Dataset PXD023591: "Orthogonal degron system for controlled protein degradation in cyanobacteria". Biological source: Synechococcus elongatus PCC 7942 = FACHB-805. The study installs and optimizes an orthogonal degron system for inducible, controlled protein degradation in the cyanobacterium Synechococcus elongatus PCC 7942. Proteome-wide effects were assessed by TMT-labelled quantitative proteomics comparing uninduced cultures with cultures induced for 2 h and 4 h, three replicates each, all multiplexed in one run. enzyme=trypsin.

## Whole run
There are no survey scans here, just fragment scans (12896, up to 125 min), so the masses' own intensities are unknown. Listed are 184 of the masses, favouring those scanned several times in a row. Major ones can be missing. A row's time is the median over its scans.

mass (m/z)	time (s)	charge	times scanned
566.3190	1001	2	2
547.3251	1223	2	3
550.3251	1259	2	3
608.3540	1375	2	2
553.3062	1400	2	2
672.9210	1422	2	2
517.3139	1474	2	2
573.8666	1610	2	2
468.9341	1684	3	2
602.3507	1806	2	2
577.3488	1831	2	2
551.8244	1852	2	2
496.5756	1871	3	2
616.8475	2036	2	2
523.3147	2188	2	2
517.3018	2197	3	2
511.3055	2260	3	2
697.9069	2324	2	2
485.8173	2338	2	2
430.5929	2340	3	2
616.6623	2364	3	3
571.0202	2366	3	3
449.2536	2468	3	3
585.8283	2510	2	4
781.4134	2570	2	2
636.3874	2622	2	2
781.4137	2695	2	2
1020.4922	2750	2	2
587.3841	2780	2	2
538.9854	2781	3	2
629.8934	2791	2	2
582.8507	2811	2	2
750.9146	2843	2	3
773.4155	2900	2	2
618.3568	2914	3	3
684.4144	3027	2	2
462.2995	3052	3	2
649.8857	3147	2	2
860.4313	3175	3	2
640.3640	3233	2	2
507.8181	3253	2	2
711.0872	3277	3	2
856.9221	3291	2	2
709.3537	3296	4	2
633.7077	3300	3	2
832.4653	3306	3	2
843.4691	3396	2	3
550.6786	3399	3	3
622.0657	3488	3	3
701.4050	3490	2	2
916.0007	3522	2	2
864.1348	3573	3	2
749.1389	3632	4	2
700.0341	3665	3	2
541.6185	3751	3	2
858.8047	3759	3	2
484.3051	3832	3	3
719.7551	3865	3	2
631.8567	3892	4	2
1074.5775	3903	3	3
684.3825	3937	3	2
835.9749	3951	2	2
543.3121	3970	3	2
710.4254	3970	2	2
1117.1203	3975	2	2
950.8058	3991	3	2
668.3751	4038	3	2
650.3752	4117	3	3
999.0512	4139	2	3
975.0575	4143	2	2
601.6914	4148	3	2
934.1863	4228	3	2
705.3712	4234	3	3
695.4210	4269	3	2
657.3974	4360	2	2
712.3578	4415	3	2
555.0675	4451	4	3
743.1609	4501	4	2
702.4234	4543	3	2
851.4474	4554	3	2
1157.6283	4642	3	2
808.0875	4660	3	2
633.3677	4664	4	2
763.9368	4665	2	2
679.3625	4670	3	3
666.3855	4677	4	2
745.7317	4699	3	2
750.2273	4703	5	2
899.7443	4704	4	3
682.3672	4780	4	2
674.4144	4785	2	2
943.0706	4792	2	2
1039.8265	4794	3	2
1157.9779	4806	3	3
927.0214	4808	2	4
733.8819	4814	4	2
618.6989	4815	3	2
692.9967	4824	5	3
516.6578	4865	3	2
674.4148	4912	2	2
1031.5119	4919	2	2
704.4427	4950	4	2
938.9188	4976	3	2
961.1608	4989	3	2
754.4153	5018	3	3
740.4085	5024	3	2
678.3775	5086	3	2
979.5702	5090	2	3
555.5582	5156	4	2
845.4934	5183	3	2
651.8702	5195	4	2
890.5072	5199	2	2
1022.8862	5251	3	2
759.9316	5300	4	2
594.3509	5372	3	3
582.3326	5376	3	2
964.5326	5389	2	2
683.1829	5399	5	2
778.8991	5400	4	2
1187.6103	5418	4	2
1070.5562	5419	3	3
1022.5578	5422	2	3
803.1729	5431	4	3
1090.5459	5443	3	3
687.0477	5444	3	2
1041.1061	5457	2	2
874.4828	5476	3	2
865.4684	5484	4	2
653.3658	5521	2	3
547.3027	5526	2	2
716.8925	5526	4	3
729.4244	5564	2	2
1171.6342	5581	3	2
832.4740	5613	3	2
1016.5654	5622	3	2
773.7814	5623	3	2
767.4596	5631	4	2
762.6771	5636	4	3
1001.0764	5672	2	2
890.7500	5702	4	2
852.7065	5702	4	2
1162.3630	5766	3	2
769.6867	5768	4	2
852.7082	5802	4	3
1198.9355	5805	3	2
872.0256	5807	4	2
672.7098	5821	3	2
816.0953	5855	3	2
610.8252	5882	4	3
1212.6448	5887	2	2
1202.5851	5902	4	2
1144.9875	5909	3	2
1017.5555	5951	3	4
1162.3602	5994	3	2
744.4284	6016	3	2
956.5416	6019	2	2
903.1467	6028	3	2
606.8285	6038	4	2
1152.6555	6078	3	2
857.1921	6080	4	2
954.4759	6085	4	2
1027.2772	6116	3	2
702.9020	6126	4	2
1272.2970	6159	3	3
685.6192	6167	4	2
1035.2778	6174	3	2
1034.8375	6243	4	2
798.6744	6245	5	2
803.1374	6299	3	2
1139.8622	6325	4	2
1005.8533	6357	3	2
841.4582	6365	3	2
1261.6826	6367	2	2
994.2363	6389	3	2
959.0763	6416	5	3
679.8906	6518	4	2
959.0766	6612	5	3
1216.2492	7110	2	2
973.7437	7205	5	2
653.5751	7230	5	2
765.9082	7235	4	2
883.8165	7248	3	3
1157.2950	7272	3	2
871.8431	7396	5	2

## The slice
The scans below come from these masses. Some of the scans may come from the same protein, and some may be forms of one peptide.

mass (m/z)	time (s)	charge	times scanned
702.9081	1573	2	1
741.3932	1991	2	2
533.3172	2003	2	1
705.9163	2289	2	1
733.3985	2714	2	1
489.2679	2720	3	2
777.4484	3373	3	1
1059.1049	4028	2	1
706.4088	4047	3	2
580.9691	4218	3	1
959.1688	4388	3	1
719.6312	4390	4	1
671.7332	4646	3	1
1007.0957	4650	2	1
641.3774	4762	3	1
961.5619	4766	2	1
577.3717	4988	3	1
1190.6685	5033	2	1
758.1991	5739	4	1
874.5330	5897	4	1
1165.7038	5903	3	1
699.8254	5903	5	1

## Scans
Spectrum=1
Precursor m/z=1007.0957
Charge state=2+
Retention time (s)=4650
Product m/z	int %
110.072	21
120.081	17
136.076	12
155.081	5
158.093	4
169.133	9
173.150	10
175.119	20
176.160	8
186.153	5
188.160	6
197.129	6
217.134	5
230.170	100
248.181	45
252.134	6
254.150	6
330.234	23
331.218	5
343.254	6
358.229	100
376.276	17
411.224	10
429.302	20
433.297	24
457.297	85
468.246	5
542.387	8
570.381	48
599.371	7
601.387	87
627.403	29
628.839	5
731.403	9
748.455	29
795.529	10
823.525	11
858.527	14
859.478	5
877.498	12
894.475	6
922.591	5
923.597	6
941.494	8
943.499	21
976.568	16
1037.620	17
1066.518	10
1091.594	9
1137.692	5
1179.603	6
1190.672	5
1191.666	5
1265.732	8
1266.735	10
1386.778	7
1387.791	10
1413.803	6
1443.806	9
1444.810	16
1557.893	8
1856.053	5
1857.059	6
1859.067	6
First choice: [TMT6plex]-QVIGPVVDVEFPAGK[TMT6plex]
Assignment confidence: 0.99
From: ATP synthase subunit beta (atpD, Q31KS4)
Ions assigned:
ion	m/z
F immonium	120.081
int. GP	155.081
int. PV-CO	169.133
int. PV	197.129
tag ion	230.170
int. GPV	254.150
a(1)	330.234
b(1)	358.229
y(1)	376.276
int. PVVD	411.224
a(2)	429.302
y(2)	433.297
b(2)	457.297
a(3)	542.387
b(3)	570.381
y(4)	601.387
b(4)	627.403
y(5)	748.455
a(6)	795.529
b(6)	823.525
y(6)	877.498
b(7)	922.591
b(7) 13C	923.597
y(7)	976.568
b(8)	1037.620
y(8)	1091.594
y(9)	1190.672
y(9) 13C	1191.666
b(10)	1265.732
b(10) 13C	1266.735
y(11)	1386.778
y(11) 13C	1387.791
y(12)	1443.806

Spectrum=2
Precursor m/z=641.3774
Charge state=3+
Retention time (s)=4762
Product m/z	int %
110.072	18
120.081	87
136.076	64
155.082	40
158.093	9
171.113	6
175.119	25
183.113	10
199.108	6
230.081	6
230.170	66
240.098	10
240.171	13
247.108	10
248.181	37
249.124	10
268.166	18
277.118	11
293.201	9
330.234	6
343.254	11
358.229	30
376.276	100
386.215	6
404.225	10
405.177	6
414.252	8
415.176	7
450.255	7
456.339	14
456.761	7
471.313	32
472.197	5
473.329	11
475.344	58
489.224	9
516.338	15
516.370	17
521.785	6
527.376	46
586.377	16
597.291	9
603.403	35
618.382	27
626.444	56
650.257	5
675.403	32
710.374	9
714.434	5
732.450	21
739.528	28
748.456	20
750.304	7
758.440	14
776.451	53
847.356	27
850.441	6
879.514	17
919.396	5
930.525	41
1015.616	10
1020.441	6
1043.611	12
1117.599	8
First choice: [TMT6plex]-QLFGTPGLFEQVK[TMT6plex]
Assignment confidence: 0.99
From: Uncharacterized protein (Synpcc7942_2469, Q31KC0)
Ions assigned:
ion	m/z
F immonium	120.081
int. PG	155.082
int. GL	171.113
int. TP	199.108
tag ion	230.170
int. FE-CO	249.124
int. PGL	268.166
int. FE	277.118
a(1)	330.234
b(1)	358.229
y(1)	376.276
int. FEQ	405.177
b(2)	471.313
y(2)	475.344
y(3)-NH3	586.377
y(3)	603.403
b(3)	618.382
b(4)	675.403
y(4)-H2O	714.434
y(4)	732.450
a(5)	748.456
b(5)-H2O	758.440
b(5)	776.451
y(5)	879.514
b(7)	930.525
a(8)	1015.616
b(8)	1043.611
Likely also present: [TMT6plex]-LLAVLYTAPTC[Carbamidomethyl]GPC[Carbamidomethyl]R, 3+, precursor 641.01. Ions: y(1) 175.119, b(2) 456.339, y(4) 489.224, b(3) 527.376, b(4) 626.444, b(5) 739.528, y(6) 750.304, y(7) 847.356

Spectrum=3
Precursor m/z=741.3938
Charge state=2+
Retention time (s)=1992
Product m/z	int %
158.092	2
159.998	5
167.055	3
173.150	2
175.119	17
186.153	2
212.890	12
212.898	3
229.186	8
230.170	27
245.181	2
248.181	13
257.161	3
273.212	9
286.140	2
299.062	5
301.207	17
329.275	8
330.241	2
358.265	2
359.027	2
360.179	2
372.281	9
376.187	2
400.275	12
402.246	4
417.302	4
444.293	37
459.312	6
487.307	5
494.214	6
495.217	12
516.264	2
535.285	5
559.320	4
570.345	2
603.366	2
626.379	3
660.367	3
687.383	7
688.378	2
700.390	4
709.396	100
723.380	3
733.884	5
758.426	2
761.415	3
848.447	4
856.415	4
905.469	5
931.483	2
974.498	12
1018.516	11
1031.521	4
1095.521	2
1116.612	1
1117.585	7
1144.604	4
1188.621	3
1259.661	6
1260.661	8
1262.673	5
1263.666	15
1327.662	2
First choice: [TMT6plex]-AVSM[Oxidation]STTDGLVR
Assignment confidence: 0.99
From: ATP synthase subunit beta (atpD, Q31KS4)
Ions assigned:
ion	m/z
y(1)-NH3	158.092
y(1)	175.119
tag ion	230.170
y(2)-NH3	257.161
a(1)	273.212
int. DGL	286.140
b(1)	301.207
a(2)	372.281
b(2)	400.275
y(4)	444.293
a(3)	459.312
b(3)	487.307
y(5)	559.320
b(4)-CH4SO	570.345
y(6)	660.367
precursor-CH4SO 2+	709.396
b(6)-CH4SO	758.426
y(7)	761.415
y(8)	848.447
y(9)-CH4SO	931.483
b(8)-CH4SO	974.498
y(10)-CH4SO	1018.516
b(9)-CH4SO	1031.521
b(9)	1095.521
y(11)-CH4SO	1117.585
b(10)-CH4SO	1144.604

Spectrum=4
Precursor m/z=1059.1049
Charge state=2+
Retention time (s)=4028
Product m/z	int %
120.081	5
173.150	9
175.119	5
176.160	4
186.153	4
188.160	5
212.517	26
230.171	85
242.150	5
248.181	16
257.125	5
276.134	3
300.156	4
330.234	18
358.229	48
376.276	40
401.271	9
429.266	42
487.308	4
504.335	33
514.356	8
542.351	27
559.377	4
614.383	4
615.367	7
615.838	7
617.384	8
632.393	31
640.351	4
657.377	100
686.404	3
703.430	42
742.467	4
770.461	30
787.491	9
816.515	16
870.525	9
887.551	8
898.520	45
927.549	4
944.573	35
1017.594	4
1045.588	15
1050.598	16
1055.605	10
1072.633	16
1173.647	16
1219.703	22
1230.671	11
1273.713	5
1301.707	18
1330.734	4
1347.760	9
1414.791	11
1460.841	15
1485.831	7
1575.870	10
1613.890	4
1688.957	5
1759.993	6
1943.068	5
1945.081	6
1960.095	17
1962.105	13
First choice: [TMT6plex]-QALDLQFQGAIAQQK[TMT6plex]
Assignment confidence: 0.99
From: Uncharacterized protein (Synpcc7942_2469, Q31KC0)
Ions assigned:
ion	m/z
F immonium	120.081
tag ion	230.171
int. LQ	242.150
int. QQ	257.125
int. QF	276.134
int. ALD	300.156
a(1)	330.234
b(1)	358.229
y(1)	376.276
a(2)	401.271
b(2)	429.266
y(2)-NH3	487.308
y(2)	504.335
a(3)	514.356
b(3)	542.351
y(3)-H2O	614.383
y(3)-NH3	615.367
y(3)	632.393
b(4)-NH3	640.351
b(4)	657.377
y(4)-NH3	686.404
y(4)	703.430
a(5)	742.467
b(5)	770.461
y(5)	816.515
y(6)-NH3	870.525
y(6)	887.551
b(6)	898.520
y(7)-NH3	927.549
y(7)	944.573
a(7)	1017.594
b(7)	1045.588
precursor-NH3 2+	1050.598
y(8)-NH3	1055.605
y(8)	1072.633
b(8)	1173.647
y(9)	1219.703
b(9)	1230.671
a(10)	1273.713
b(10)	1301.707
y(10)-NH3	1330.734
y(10)	1347.760
b(11)	1414.791
y(11)	1460.841
b(12)	1485.831
y(12)	1575.870
b(13)	1613.890
y(13)	1688.957
y(14)	1759.993

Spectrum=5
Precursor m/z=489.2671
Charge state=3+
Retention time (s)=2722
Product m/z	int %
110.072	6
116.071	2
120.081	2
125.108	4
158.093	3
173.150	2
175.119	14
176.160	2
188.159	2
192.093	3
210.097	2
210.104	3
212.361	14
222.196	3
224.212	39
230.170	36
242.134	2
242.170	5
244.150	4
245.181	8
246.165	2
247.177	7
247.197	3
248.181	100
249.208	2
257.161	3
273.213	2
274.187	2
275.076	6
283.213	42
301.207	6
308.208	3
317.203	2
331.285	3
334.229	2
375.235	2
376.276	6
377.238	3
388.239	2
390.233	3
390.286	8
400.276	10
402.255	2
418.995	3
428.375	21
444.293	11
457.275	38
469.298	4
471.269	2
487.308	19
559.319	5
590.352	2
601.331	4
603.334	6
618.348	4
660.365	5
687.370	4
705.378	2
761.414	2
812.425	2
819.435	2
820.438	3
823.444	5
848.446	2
Compared with scan 3, this peptide measures about 15.99 Da lighter. Recurring here: that scan's b(2), b(3), y(1), y(4), y(5), y(6), y(7) and y(8).
First choice: [TMT6plex]-AVSMSTTDGLVR
Assignment confidence: 0.99
From: ATP synthase subunit beta (atpD, Q31KS4)
Ions assigned:
ion	m/z
y(1)-NH3	158.093
y(1)	175.119
tag ion	230.170
y(2)-NH3	257.161
a(1)	273.213
y(2)	274.187
b(1)	301.207
b(2)	400.276
y(4)	444.293
b(3)-H2O	469.298
b(3)	487.308
y(5)	559.319
a(4)	590.352
b(4)	618.348
y(6)	660.365
b(5)-H2O	687.370
b(5)	705.378
y(7)	761.414
y(8)	848.446

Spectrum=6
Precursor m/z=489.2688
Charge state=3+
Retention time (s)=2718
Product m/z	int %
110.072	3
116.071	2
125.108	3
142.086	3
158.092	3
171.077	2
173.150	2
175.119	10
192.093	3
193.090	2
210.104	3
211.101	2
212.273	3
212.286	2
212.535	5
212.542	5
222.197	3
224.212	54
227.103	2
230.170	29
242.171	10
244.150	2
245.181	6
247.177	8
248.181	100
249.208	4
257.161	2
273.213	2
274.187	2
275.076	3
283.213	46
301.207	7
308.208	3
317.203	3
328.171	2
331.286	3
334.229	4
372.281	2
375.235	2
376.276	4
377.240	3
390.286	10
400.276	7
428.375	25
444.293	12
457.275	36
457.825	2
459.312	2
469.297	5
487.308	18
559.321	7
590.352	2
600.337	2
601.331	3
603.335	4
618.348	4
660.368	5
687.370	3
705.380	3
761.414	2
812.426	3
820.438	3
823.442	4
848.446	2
The same precursor as scan 5 and at about the same time. Recurring here: that scan's b(5), y(1), y(2), y(4), y(5), y(6), y(7) and y(8).
First choice: [TMT6plex]-AVSMSTTDGLVR
Assignment confidence: 0.99
From: ATP synthase subunit beta (atpD, Q31KS4)
Ions assigned:
ion	m/z
y(1)-NH3	158.092
y(1)	175.119
tag ion	230.170
y(2)-NH3	257.161
a(1)	273.213
y(2)	274.187
b(1)	301.207
a(2)	372.281
b(2)	400.276
y(4)	444.293
a(3)	459.312
b(3)-H2O	469.297
b(3)	487.308
y(5)	559.321
a(4)	590.352
b(4)-H2O	600.337
b(4)	618.348
y(6)	660.368
b(5)-H2O	687.370
b(5)	705.380
y(7)	761.414
y(8)	848.446

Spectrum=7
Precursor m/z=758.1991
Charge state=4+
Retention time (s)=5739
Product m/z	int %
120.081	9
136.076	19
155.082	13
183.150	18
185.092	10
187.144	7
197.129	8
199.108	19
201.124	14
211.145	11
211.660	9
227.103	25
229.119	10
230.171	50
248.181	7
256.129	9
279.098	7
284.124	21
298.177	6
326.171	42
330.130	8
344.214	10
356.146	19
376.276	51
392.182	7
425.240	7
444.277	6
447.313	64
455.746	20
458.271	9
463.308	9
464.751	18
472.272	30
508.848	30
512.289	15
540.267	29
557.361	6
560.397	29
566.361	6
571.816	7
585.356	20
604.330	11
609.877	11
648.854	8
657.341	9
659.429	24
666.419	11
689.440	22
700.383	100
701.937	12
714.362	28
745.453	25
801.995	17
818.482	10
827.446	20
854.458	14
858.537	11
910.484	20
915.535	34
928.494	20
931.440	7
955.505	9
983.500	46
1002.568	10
First choice: [TMT6plex]-LVGK[TMT6plex]PEAEIDRFVDQRAAEAK[TMT6plex]
Assignment confidence: 0.60
From: Uncharacterized protein (Synpcc7942_2469, Q31KC0), if the peptide is right
Ions assigned:
ion	m/z
F immonium	120.081
tag ion	230.171
y(1)	376.276
y(2)	447.313
b(9)-H2O 2+	689.440
Likely also present: [TMT6plex]-NQIDPGEPLDVDIYDLSPEELAK[TMT6plex], 4+, precursor 757.90. Ions: b(2) 472.272, y(3) 560.397, b(3) 585.356, b(4) 700.383, y(5) 818.482, b(6) 854.458, y(6) 915.535, b(7) 983.500, y(7) 1002.568

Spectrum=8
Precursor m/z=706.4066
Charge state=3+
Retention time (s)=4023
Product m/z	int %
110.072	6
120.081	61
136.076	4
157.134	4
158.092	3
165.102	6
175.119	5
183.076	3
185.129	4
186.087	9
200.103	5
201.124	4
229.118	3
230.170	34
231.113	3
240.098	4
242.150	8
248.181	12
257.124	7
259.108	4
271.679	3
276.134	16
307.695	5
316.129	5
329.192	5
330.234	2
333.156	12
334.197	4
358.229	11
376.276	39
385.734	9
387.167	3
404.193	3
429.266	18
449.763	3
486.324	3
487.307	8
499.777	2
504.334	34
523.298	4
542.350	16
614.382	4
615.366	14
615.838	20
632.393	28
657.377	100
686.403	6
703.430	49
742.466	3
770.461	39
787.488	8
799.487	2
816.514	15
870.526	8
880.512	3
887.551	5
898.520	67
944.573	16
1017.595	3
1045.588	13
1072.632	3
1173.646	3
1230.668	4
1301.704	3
Same neutral mass as scan 4, in a different charge state and at about the same time. Shared peaks include scan 4's y(1), y(2), y(3), y(4), y(5), y(6), y(7) and y(8).
First choice: [TMT6plex]-QALDLQFQGAIAQQK[TMT6plex]
Assignment confidence: 0.99
From: Uncharacterized protein (Synpcc7942_2469, Q31KC0)
Ions assigned:
ion	m/z
F immonium	120.081
int. AL-CO	157.134
int. QG-CO	158.092
int. AL	185.129
int. QG	186.087
int. AQ	200.103
int. LD-CO	201.124
int. LD	229.118
tag ion	230.170
int. LQ	242.150
int. QQ	257.124
int. QF	276.134
a(1)	330.234
int. FQG	333.156
b(1)	358.229
y(1)	376.276
int. QFQ	404.193
b(2)	429.266
y(2)-H2O	486.324
y(2)-NH3	487.307
y(2)	504.334
b(3)	542.350
y(3)-H2O	614.382
y(3)-NH3	615.366
y(3)	632.393
b(4)	657.377
y(4)-NH3	686.403
y(4)	703.430
a(5)	742.466
b(5)	770.461
y(5)-NH3	799.487
y(5)	816.514
y(6)-NH3	870.526
y(6)	887.551
b(6)	898.520
y(7)	944.573
a(7)	1017.595
b(7)	1045.588
y(8)	1072.632
b(8)	1173.646
b(9)	1230.668
b(10)	1301.704

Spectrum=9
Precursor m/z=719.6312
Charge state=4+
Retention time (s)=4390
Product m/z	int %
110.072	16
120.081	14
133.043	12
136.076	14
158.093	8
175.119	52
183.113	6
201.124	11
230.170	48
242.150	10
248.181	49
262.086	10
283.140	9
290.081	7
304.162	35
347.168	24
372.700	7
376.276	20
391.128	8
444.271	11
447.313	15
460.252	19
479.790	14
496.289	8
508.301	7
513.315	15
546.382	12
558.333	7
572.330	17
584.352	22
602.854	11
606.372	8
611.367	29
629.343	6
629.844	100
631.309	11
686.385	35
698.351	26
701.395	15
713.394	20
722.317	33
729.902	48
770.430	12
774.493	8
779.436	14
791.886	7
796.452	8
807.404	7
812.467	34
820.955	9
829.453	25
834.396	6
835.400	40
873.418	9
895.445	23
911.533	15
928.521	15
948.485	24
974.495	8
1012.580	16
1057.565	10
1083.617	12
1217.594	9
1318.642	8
First choice: [TMT6plex]-GK[TMT6plex]NEAGQDLSVTC[Carbamidomethyl]EVQQLLGDR
Assignment confidence: 0.99
From: ATP synthase subunit beta (atpD, Q31KS4)
Ions assigned:
ion	m/z
C(cam) immonium	133.043
y(1)-NH3	158.093
y(1)	175.119
tag ion	230.170
y(3)	347.168
int. TC[Carbamidomethyl]E	391.128
b(4) 2+	444.271
y(4)	460.252
b(5) 2+	479.790
b(6) 2+	508.301
b(7) 2+	572.330
b(8) 2+	629.844
b(9) 2+	686.385
y(6)	701.395
b(10) 2+	729.902
b(11)-H2O 2+	770.430
b(11) 2+	779.436
b(12)-H2O 2+	820.955
y(7)	829.453
y(8)	928.521
b(14) 2+	974.495
y(9)	1057.565
y(10)	1217.594
y(11)	1318.642
Likely also present: [TMT6plex]-MNSC[Carbamidomethyl]ILQATVVEAPQLR, 3+, precursor 720.39. Ions: y(4) 513.315, y(5) 584.352, y(6) 713.394, b(4) 722.317, y(7) 812.467, b(5) 835.400, y(8) 911.533, b(6) 948.485, y(9) 1012.580, y(10) 1083.617

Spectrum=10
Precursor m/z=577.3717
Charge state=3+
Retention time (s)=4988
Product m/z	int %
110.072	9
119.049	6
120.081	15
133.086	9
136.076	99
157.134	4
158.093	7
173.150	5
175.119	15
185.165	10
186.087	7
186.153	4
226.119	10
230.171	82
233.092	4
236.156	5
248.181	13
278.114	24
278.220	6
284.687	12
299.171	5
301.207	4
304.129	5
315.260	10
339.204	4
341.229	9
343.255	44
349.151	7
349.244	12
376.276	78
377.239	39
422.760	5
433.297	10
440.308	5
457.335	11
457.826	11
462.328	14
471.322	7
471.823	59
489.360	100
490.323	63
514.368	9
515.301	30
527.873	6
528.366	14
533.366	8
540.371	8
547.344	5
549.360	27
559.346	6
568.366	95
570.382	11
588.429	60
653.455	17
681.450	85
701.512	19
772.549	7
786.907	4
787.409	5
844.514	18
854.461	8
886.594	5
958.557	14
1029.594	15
First choice: [TMT6plex]-LPQIYNALVIK[TMT6plex]
Assignment confidence: 0.99
From: ATP synthase subunit beta (atpD, Q31KS4)
Ions assigned:
ion	m/z
Y immonium	136.076
int. NA-CO	158.093
int. NA	186.087
int. PQ	226.119
tag ion	230.171
int. YN	278.114
int. NAL	299.171
a(1)	315.260
int. PQI	339.204
b(1)	343.255
int. YNA	349.151
y(1)	376.276
b(2)	440.308
y(2)	489.360
a(3)	540.371
b(3)	568.366
y(3)	588.429
a(4)	653.455
b(4)	681.450
y(4)	701.512
y(5)	772.549
b(5)	844.514
y(6)	886.594
b(6)	958.557
b(7)	1029.594

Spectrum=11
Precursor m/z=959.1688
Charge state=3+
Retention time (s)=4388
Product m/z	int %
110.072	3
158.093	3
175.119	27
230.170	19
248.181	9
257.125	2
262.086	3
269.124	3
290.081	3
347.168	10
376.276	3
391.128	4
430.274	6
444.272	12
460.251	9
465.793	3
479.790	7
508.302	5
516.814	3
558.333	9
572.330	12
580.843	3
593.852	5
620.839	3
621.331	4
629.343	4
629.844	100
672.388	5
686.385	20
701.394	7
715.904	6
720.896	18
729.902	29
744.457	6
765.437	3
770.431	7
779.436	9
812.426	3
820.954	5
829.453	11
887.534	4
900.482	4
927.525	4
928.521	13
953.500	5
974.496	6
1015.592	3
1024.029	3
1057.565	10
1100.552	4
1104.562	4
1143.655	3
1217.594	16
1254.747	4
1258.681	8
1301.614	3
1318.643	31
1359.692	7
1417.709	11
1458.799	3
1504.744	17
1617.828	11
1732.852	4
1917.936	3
The same neutral mass as scan 9, in a different charge state and at about the same time. Shared peaks include scan 9's y(3), y(4), y(6), y(7), y(8), y(9), y(10) and y(11).
First choice: [TMT6plex]-GK[TMT6plex]NEAGQDLSVTC[Carbamidomethyl]EVQQLLGDR
Assignment confidence: 0.99
From: ATP synthase subunit beta (atpD, Q31KS4)
Ions assigned:
ion	m/z
y(1)-NH3	158.093
y(1)	175.119
tag ion	230.170
int. QQ	257.125
int. TC[Carbamidomethyl]	262.086
int. C[Carbamidomethyl]E	290.081
y(3)	347.168
int. TC[Carbamidomethyl]E	391.128
b(4) 2+	444.272
y(4)	460.251
b(5) 2+	479.790
b(6) 2+	508.302
b(7) 2+	572.330
b(8)-H2O 2+	620.839
b(8)-NH3 2+	621.331
b(8) 2+	629.844
int. K[TMT6plex]NEA	672.388
b(9) 2+	686.385
y(6)	701.394
b(10)-H2O 2+	720.896
b(10) 2+	729.902
b(11)-H2O 2+	770.431
b(11) 2+	779.436
y(7)-NH3	812.426
b(12)-H2O 2+	820.954
y(7)	829.453
b(4)	887.534
y(8)	928.521
precursor-NH3 3+	953.500
b(14) 2+	974.496
b(6)	1015.592
b(15) 2+	1024.029
y(9)	1057.565
b(7)	1143.655
y(10)	1217.594
b(8)	1258.681
y(11)-NH3	1301.614
y(11)	1318.643
y(12)	1417.709
b(10)	1458.799
y(13)	1504.744
y(14)	1617.828
y(15)	1732.852
y(17)	1917.936

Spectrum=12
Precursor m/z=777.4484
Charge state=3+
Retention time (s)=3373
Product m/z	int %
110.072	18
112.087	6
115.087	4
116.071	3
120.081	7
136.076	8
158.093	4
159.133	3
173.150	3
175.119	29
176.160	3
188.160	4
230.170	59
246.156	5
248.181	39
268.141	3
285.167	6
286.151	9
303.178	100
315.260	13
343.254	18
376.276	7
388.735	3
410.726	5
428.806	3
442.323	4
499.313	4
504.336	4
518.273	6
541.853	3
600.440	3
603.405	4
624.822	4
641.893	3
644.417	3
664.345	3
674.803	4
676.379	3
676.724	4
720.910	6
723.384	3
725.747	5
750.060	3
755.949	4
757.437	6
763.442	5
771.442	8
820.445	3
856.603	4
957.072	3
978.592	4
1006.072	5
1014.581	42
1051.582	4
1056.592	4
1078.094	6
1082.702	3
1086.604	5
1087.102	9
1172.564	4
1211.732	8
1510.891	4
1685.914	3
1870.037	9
First choice: [TMT6plex]-LVGK[TMT6plex]PEAEIDRFVDQR
Assignment confidence: 0.99
From: Uncharacterized protein (Synpcc7942_2469, Q31KC0)
Ions assigned:
ion	m/z
R-NH3 immonium	112.087
F immonium	120.081
y(1)-NH3	158.093
y(1)	175.119
tag ion	230.170
y(2)-H2O	285.167
y(2)-NH3	286.151
y(2)	303.178
a(1)	315.260
b(1)	343.254
y(6) 2+	410.726
b(4) 2+	428.806
b(2)	442.323
int. DRFV	518.273
b(6) 2+	541.853
y(10) 2+	624.822
b(8) 2+	641.893
y(5)	664.345
b(10) 2+	755.949
precursor-H2O 3+	771.442
y(6)	820.445
b(4)	856.603
b(13) 2+	957.072
b(14)-NH3 2+	1006.072
b(14) 2+	1014.581
b(6)	1082.702
b(10)	1510.891

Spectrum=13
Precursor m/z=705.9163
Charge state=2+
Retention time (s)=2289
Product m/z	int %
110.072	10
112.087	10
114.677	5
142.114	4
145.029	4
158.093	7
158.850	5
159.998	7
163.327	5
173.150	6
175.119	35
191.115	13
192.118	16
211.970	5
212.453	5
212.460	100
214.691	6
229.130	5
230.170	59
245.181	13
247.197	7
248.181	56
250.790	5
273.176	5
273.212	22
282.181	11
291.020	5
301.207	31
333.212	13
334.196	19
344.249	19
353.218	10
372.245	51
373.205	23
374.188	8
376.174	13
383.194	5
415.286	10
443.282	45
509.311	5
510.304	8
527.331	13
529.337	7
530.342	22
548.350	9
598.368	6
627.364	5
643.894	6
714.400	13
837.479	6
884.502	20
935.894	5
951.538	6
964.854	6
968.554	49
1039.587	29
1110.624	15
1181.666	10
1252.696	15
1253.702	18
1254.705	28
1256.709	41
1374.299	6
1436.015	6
First choice: [TMT6plex]-AAAPSSVAPLAAR
Assignment confidence: 0.99
From: Uncharacterized protein (Synpcc7942_2469, Q31KC0)
Ions assigned:
ion	m/z
R-NH3 immonium	112.087
y(1)-NH3	158.093
y(1)	175.119
y(2)-NH3	229.130
tag ion	230.170
a(1)	273.212
int. APL	282.181
b(1)	301.207
a(2)	344.249
int. APLA	353.218
b(2)	372.245
a(3)	415.286
b(3)	443.282
y(5)-NH3	510.304
y(5)	527.331
y(6)	598.368
b(5)	627.364
b(6)	714.400
b(8)	884.502
y(10)	968.554
y(11)	1039.587
y(12)	1110.624

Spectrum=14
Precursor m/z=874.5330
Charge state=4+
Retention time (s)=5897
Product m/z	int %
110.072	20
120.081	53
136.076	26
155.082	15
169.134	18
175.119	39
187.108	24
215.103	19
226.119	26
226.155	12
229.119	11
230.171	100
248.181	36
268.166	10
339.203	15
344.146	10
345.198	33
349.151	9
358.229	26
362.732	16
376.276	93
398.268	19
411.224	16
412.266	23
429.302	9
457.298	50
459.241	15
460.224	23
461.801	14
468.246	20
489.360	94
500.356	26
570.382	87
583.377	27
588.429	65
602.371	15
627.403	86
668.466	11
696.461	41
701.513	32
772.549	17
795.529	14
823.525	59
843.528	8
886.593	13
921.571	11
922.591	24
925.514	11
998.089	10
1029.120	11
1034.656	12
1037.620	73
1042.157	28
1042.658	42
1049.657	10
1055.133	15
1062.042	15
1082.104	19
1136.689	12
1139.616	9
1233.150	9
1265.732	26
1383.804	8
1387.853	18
Relative to scan 1, this peptide measures about 1481.93 Da heavier. The peaks in common include scan 1's b(2), b(3), b(4), b(6), b(7), b(8), b(10) and y(1).
First choice: [TMT6plex]-QVIGPVVDVEFPAGK[TMT6plex]LPQIYNALVIK[TMT6plex]
Assignment confidence: 0.99
From: ATP synthase subunit beta (atpD, Q31KS4)
Ions assigned:
ion	m/z
F immonium	120.081
Y immonium	136.076
int. GP	155.082
int. VD-CO	187.108
int. VD	215.103
int. PQ	226.119
int. VE	229.119
tag ion	230.171
int. IGP	268.166
int. LPQ	339.203
int. DVE	344.146
int. YNA	349.151
b(1)	358.229
y(1)	376.276
int. PVVD	411.224
a(2)	429.302
b(2)	457.298
y(2)	489.360
b(3)	570.382
int. PAGK[TMT6plex]	583.377
y(3)	588.429
b(4)	627.403
int. K[TMT6plex]LPQ	696.461
y(4)	701.513
y(5)	772.549
a(6)	795.529
b(6)	823.525
y(6)	886.593
b(7)	922.591
b(15) 2+	998.089
b(8)	1037.620
y(15) 2+	1042.157
y(15) 2+ 13C	1042.658
y(7)	1049.657
b(9)	1136.689
b(10)	1265.732
y(10)	1387.853

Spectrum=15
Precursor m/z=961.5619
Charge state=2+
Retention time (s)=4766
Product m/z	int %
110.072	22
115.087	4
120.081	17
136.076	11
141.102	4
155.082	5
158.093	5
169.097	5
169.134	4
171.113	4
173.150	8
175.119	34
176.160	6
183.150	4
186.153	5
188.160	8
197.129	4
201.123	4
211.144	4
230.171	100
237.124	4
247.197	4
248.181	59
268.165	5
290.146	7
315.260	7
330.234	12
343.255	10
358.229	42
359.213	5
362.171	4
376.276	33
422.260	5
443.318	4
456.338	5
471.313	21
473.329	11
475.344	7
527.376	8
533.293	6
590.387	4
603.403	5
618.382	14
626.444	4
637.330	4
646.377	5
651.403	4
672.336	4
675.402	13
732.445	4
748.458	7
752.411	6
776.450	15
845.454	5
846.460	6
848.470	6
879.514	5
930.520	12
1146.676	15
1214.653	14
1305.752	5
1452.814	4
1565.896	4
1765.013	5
The same neutral mass as scan 2, at another charge and at about the same time. The peaks in common include scan 2's b(4), b(5), b(7), y(1), y(2), y(3), y(4) and y(5).
First choice: [TMT6plex]-QLFGTPGLFEQVK[TMT6plex]
Assignment confidence: 0.99
From: Uncharacterized protein (Synpcc7942_2469, Q31KC0)
Ions assigned:
ion	m/z
F immonium	120.081
tag ion	230.171
int. PGL	268.165
a(1)	330.234
b(1)	358.229
y(1)	376.276
a(2)	443.318
b(2)	471.313
y(2)	475.344
a(3)	590.387
y(3)	603.403
b(3)	618.382
int. PGLFEQ	672.336
b(4)	675.402
y(4)	732.445
a(5)	748.458
b(5)	776.450
y(5)	879.514
b(7)	930.520
y(8)	1146.676

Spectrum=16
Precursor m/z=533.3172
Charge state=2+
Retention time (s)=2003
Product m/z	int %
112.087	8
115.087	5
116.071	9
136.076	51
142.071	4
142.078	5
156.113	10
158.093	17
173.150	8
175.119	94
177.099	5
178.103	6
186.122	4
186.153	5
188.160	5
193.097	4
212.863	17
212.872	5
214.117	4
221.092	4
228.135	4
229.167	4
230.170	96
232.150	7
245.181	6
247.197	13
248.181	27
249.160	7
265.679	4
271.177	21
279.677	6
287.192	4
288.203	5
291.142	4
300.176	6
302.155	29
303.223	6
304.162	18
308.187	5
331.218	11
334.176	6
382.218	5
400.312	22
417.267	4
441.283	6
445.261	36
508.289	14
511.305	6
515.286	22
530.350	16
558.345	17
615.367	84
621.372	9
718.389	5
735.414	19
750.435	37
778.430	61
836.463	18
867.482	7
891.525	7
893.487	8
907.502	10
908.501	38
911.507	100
First choice: [TMT6plex]-TNIGYIR
Assignment confidence: 0.99
From: ATP synthase subunit beta (atpD, Q31KS4)
Ions assigned:
ion	m/z
R-NH3 immonium	112.087
Y immonium	136.076
y(1)-NH3	158.093
y(1)	175.119
int. GY-CO	193.097
int. GY	221.092
int. NI	228.135
tag ion	230.170
y(2)-NH3	271.177
y(2)	288.203
a(1)	303.223
b(1)	331.218
int. IGY	334.176
a(2)	417.267
b(2)	445.261
y(4)	508.289
a(3)	530.350
b(3)	558.345
b(4)	615.367
y(5)	621.372
y(6)-NH3	718.389
y(6)	735.414
a(5)	750.435
b(5)	778.430

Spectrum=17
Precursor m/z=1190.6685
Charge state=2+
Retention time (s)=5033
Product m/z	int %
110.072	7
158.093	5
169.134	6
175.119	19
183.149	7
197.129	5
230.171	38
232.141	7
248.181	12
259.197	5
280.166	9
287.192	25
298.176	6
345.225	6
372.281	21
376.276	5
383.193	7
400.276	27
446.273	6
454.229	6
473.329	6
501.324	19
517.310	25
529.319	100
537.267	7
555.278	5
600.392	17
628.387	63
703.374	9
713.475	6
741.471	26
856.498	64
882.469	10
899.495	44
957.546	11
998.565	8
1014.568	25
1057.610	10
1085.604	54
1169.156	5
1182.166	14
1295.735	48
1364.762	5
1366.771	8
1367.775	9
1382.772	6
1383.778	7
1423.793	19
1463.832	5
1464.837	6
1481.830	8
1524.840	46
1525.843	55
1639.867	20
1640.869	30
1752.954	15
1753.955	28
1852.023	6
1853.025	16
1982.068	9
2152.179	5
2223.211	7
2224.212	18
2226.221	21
First choice: [TMT6plex]-GLEVIDTGAPISVPVGEATLGR
Assignment confidence: 0.99
From: ATP synthase subunit beta (atpD, Q31KS4)
Ions assigned:
ion	m/z
y(1)-NH3	158.093
int. VP-CO	169.134
y(1)	175.119
int. VP	197.129
tag ion	230.171
y(2)	232.141
a(1)	259.197
int. PIS-H2O	280.166
b(1)	287.192
int. PIS	298.176
y(3)	345.225
a(2)	372.281
int. PVGE	383.193
b(2)	400.276
y(4)	446.273
int. PVGEA	454.229
a(3)	501.324
y(5)	517.310
b(3)	529.319
int. PVGEAT	555.278
a(4)	600.392
b(4)	628.387
y(7)	703.374
a(5)	713.475
b(5)	741.471
b(6)	856.498
y(9)-NH3	882.469
y(9)	899.495
b(7)	957.546
y(10)	998.565
b(8)	1014.568
a(9)	1057.610
b(9)	1085.604
precursor-NH3 2+	1182.166
b(11)	1295.735
b(12)-H2O	1364.762
y(14)	1366.771
y(14) 13C	1367.775
b(12)	1382.772
b(12) 13C	1383.778
y(15)	1423.793
b(13)-H2O	1463.832
b(13)-H2O 13C	1464.837
b(13)	1481.830
y(16)	1524.840
y(16) 13C	1525.843
y(17)	1639.867
y(17) 13C	1640.869
y(18)	1752.954
y(18) 13C	1753.955
y(19)	1852.023

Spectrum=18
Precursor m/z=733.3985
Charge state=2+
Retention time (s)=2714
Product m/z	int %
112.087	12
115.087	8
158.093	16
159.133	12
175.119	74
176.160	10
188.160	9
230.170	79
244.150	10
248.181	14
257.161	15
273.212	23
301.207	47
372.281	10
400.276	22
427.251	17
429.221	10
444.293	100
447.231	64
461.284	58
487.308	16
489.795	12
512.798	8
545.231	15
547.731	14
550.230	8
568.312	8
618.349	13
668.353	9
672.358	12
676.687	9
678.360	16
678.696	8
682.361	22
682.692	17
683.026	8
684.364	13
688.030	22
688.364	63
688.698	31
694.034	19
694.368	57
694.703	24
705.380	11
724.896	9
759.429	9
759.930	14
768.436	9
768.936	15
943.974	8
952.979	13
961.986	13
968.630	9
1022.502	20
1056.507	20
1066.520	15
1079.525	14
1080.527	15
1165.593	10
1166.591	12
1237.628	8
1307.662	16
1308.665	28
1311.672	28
Same neutral mass as scan 6, at another charge and at about the same time. Shared peaks include scan 6's b(1), b(2), b(3), b(4), b(5), y(1) and y(4).
First choice: [TMT6plex]-AVSMSTTDGLVR
Assignment confidence: 0.99
From: ATP synthase subunit beta (atpD, Q31KS4)
Ions assigned:
ion	m/z
R-NH3 immonium	112.087
y(1)-NH3	158.093
y(1)	175.119
tag ion	230.170
y(2)-NH3	257.161
a(1)	273.212
b(1)	301.207
a(2)	372.281
b(2)	400.276
y(4)	444.293
b(3)	487.308
b(4)	618.349
b(5)	705.380
b(8)	1022.502
y(10)	1066.520
b(9)	1079.525
b(9) 13C	1080.527
y(11)	1165.593
y(11) 13C	1166.591

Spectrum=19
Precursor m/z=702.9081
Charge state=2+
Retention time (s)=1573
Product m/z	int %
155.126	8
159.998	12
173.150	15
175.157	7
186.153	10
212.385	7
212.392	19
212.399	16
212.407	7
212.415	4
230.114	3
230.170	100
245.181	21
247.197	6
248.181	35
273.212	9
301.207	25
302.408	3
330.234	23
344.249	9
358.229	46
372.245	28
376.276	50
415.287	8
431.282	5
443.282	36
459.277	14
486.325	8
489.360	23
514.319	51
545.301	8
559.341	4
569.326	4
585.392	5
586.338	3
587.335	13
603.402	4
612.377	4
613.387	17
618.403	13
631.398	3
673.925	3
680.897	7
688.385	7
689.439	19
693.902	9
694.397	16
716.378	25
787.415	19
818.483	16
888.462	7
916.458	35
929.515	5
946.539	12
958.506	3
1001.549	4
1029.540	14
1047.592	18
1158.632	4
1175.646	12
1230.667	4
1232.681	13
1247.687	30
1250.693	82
First choice: [TMT6plex]-QTQEAEIK[TMT6plex]
Assignment confidence: 0.99
From: Uncharacterized protein (Synpcc7942_2469, Q31KC0)
Ions assigned:
ion	m/z
tag ion	230.170
a(1)	330.234
b(1)	358.229
y(1)	376.276
a(2)	431.282
b(2)	459.277
y(2)	489.360
a(3)	559.341
b(3)-H2O	569.326
b(3)	587.335
y(3)	618.403
a(4)	688.385
y(4)	689.439
precursor-H2O 2+	693.902
precursor-NH3 2+	694.397
b(4)	716.378
b(5)	787.415
y(5)	818.483
a(6)	888.462
b(6)	916.458
y(6)-NH3	929.515
y(6)	946.539
a(7)	1001.549
b(7)	1029.540
y(7)	1047.592

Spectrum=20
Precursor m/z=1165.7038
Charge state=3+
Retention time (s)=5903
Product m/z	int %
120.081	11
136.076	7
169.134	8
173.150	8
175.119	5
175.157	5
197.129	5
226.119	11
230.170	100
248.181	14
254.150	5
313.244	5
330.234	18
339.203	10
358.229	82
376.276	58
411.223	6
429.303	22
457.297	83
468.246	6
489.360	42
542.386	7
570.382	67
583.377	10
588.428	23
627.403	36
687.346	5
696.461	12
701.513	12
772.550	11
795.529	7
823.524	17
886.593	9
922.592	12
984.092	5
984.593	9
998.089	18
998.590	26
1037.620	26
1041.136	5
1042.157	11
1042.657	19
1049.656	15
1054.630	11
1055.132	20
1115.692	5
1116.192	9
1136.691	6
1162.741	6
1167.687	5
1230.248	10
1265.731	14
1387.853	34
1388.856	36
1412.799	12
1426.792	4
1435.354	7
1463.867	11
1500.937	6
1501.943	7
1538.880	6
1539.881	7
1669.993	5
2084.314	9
The same neutral mass as scan 14, at another charge and at about the same time. The peaks in common include scan 14's y(2), y(3), y(4), y(5), y(6), y(7), y(10) and y(15) 2+.
First choice: [TMT6plex]-QVIGPVVDVEFPAGK[TMT6plex]LPQIYNALVIK[TMT6plex]
Assignment confidence: 0.99
From: ATP synthase subunit beta (atpD, Q31KS4)
Ions assigned:
ion	m/z
F immonium	120.081
Y immonium	136.076
int. PV-CO	169.134
int. PV	197.129
int. PQ	226.119
tag ion	230.170
int. GPV	254.150
a(1)	330.234
int. LPQ	339.203
b(1)	358.229
y(1)	376.276
int. PVVD	411.223
a(2)	429.303
b(2)	457.297
y(2)	489.360
a(3)	542.386
b(3)	570.382
int. PAGK[TMT6plex]	583.377
y(3)	588.428
b(4)	627.403
int. PQIYNA	687.346
int. K[TMT6plex]LPQ	696.461
y(4)	701.513
y(5)	772.550
a(6)	795.529
b(6)	823.524
y(6)	886.593
b(7)	922.592
b(15) 2+	998.089
b(15) 2+ 13C	998.590
b(8)	1037.620
y(15) 2+	1042.157
y(15) 2+ 13C	1042.657
y(7)	1049.656
b(16) 2+	1054.630
b(16) 2+ 13C	1055.132
y(16) 2+	1115.692
y(16) 2+ 13C	1116.192
b(9)	1136.691
y(8)	1162.741
b(10)	1265.731
y(10)	1387.853
y(10) 13C	1388.856
b(11)	1412.799
y(11)	1500.937
y(11) 13C	1501.943

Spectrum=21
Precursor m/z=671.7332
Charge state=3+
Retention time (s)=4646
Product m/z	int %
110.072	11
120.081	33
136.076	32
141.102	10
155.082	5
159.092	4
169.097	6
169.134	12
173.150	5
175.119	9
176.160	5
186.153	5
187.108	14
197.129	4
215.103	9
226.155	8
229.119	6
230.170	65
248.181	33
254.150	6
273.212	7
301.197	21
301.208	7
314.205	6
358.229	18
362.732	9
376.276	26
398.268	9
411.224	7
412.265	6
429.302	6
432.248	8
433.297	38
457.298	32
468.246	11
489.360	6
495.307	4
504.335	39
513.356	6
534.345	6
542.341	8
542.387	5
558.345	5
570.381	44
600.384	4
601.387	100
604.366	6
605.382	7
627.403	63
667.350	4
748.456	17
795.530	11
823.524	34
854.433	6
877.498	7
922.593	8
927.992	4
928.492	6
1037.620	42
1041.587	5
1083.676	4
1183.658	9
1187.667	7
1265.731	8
Same neutral mass as scan 1, at another charge and at about the same time. Recurring here: that scan's b(7), b(8), b(10), y(1), y(2), y(4), y(5) and y(6).
First choice: [TMT6plex]-QVIGPVVDVEFPAGK[TMT6plex]
Assignment confidence: 0.99
From: ATP synthase subunit beta (atpD, Q31KS4)
Ions assigned:
ion	m/z
F immonium	120.081
int. PA-CO	141.102
int. GP	155.082
int. PA	169.097
int. PV-CO	169.134
int. VD-CO	187.108
int. PV	197.129
int. VD	215.103
int. VE	229.119
tag ion	230.170
int. GPV	254.150
y(4) 2+	301.197
b(1)	358.229
y(1)	376.276
int. PVVD	411.224
a(2)	429.302
y(2)	433.297
b(2)	457.298
y(3)	504.335
a(3)	542.387
b(3)	570.381
y(4)	601.387
b(4)	627.403
y(5)	748.456
a(6)	795.530
b(6)	823.524
y(6)	877.498
b(7)	922.593
b(8)	1037.620
b(10)	1265.731

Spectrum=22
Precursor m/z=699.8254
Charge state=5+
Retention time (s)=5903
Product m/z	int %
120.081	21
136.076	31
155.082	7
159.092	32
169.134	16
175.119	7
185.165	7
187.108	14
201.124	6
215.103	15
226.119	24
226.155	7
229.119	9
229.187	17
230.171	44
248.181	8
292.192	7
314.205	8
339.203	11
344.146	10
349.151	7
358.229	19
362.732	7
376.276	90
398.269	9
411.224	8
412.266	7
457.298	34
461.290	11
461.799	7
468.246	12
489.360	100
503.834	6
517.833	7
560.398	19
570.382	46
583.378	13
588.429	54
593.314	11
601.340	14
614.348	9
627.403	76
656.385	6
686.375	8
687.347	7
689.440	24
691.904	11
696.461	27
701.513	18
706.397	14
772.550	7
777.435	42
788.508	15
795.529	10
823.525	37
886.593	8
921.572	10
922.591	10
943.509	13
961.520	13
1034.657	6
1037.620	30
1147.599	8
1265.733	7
Same neutral mass as scan 20, at another charge and at about the same time. Recurring here: that scan's b(8), b(10), y(1), y(2), y(3), y(4), y(5) and y(6).
First choice: [TMT6plex]-QVIGPVVDVEFPAGK[TMT6plex]LPQIYNALVIK[TMT6plex]
Assignment confidence: 0.99
From: ATP synthase subunit beta (atpD, Q31KS4)
Ions assigned:
ion	m/z
F immonium	120.081
Y immonium	136.076
int. GP	155.082
int. VD-CO	187.108
int. VE-CO	201.124
int. VD	215.103
int. PQ	226.119
int. VE	229.119
tag ion	230.171
int. LPQ	339.203
int. DVE	344.146
int. YNA	349.151
b(1)	358.229
y(1)	376.276
int. PVVD	411.224
b(2)	457.298
y(2)	489.360
b(3)	570.382
int. PAGK[TMT6plex]	583.378
y(3)	588.429
b(4)	627.403
int. PQIYNA	687.347
int. K[TMT6plex]LPQ	696.461
y(4)	701.513
y(5)	772.550
a(6)	795.529
b(6)	823.525
y(6)	886.593
b(7)	922.591
b(8)	1037.620
b(10)	1265.733

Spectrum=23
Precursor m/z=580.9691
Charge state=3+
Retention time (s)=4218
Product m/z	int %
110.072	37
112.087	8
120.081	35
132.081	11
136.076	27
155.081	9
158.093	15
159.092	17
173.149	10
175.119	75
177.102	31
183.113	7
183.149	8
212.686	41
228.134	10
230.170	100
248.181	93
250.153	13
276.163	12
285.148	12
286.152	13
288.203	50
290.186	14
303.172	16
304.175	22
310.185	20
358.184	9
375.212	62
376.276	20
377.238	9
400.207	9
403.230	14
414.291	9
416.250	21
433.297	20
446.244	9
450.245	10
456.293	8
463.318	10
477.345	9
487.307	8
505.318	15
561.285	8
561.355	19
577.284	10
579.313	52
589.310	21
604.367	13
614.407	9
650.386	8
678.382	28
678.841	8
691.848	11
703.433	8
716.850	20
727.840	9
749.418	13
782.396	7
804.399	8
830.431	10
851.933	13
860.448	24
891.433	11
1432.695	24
First choice: [TMT6plex]-WYVATSSQWIDR
Assignment confidence: 0.98
From: Uncharacterized protein (Synpcc7942_2469, Q31KC0)
Ions assigned:
ion	m/z
R-NH3 immonium	112.087
Y immonium	136.076
y(1)-NH3	158.093
W immonium	159.092
y(1)	175.119
tag ion	230.170
y(4)-H2O 2+	286.152
y(3)	403.230
b(1)	416.250
b(2)	579.313
y(4)	589.310
a(3)	650.386
b(3)	678.382
b(4)	749.418
y(6)	804.399
y(7)	891.433

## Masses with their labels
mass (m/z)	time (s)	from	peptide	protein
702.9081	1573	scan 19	[TMT6plex]-QTQEAEIK[TMT6plex]	Uncharacterized protein (Q31KC0)
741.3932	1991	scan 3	[TMT6plex]-AVSM[Oxidation]STTDGLVR	atpD
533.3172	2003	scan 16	[TMT6plex]-TNIGYIR	atpD
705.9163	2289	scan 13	[TMT6plex]-AAAPSSVAPLAAR	Uncharacterized protein (Q31KC0)
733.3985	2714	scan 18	[TMT6plex]-AVSMSTTDGLVR	atpD
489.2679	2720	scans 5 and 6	[TMT6plex]-AVSMSTTDGLVR	atpD
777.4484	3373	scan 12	[TMT6plex]-LVGK[TMT6plex]PEAEIDRFVDQR	Uncharacterized protein (Q31KC0)
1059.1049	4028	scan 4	[TMT6plex]-QALDLQFQGAIAQQK[TMT6plex]	Uncharacterized protein (Q31KC0)
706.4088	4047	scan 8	[TMT6plex]-QALDLQFQGAIAQQK[TMT6plex]	Uncharacterized protein (Q31KC0)
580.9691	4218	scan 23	[TMT6plex]-WYVATSSQWIDR	Uncharacterized protein (Q31KC0)
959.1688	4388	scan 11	[TMT6plex]-GK[TMT6plex]NEAGQDLSVTC[Carbamidomethyl]EVQQLLGDR	atpD
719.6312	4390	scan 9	[TMT6plex]-GK[TMT6plex]NEAGQDLSVTC[Carbamidomethyl]EVQQLLGDR	atpD
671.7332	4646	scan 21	[TMT6plex]-QVIGPVVDVEFPAGK[TMT6plex]	atpD
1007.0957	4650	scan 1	[TMT6plex]-QVIGPVVDVEFPAGK[TMT6plex]	atpD
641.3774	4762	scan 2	[TMT6plex]-QLFGTPGLFEQVK[TMT6plex]	Uncharacterized protein (Q31KC0)
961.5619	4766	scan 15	[TMT6plex]-QLFGTPGLFEQVK[TMT6plex]	Uncharacterized protein (Q31KC0)
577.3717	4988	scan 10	[TMT6plex]-LPQIYNALVIK[TMT6plex]	atpD
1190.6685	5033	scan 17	[TMT6plex]-GLEVIDTGAPISVPVGEATLGR	atpD
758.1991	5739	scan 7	[TMT6plex]-LVGK[TMT6plex]PEAEIDRFVDQRAAEAK[TMT6plex] (uncertain)	Uncharacterized protein (Q31KC0), if the peptide is right
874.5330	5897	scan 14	[TMT6plex]-QVIGPVVDVEFPAGK[TMT6plex]LPQIYNALVIK[TMT6plex]	atpD
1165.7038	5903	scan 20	[TMT6plex]-QVIGPVVDVEFPAGK[TMT6plex]LPQIYNALVIK[TMT6plex]	atpD
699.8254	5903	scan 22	[TMT6plex]-QVIGPVVDVEFPAGK[TMT6plex]LPQIYNALVIK[TMT6plex]	atpD

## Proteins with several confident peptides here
- Scans 1, 3, 5, 6, 9, 10, 11, 14, 16, 17, 18, 20, 21 and 22: 7 peptides of ATP synthase subunit beta (atpD, Q31KS4). These scans cover residues 8-62 and 66-99 of its 484 residues.
- Scans 2, 4, 8, 12, 13, 15, 19 and 23: 6 peptides of Uncharacterized protein (Synpcc7942_2469, Q31KC0). These scans cover residues 2-14, 45-56, 134-148, 153-165, 181-196 and 202-209 of its 256 residues. Scan 7 may belong here too.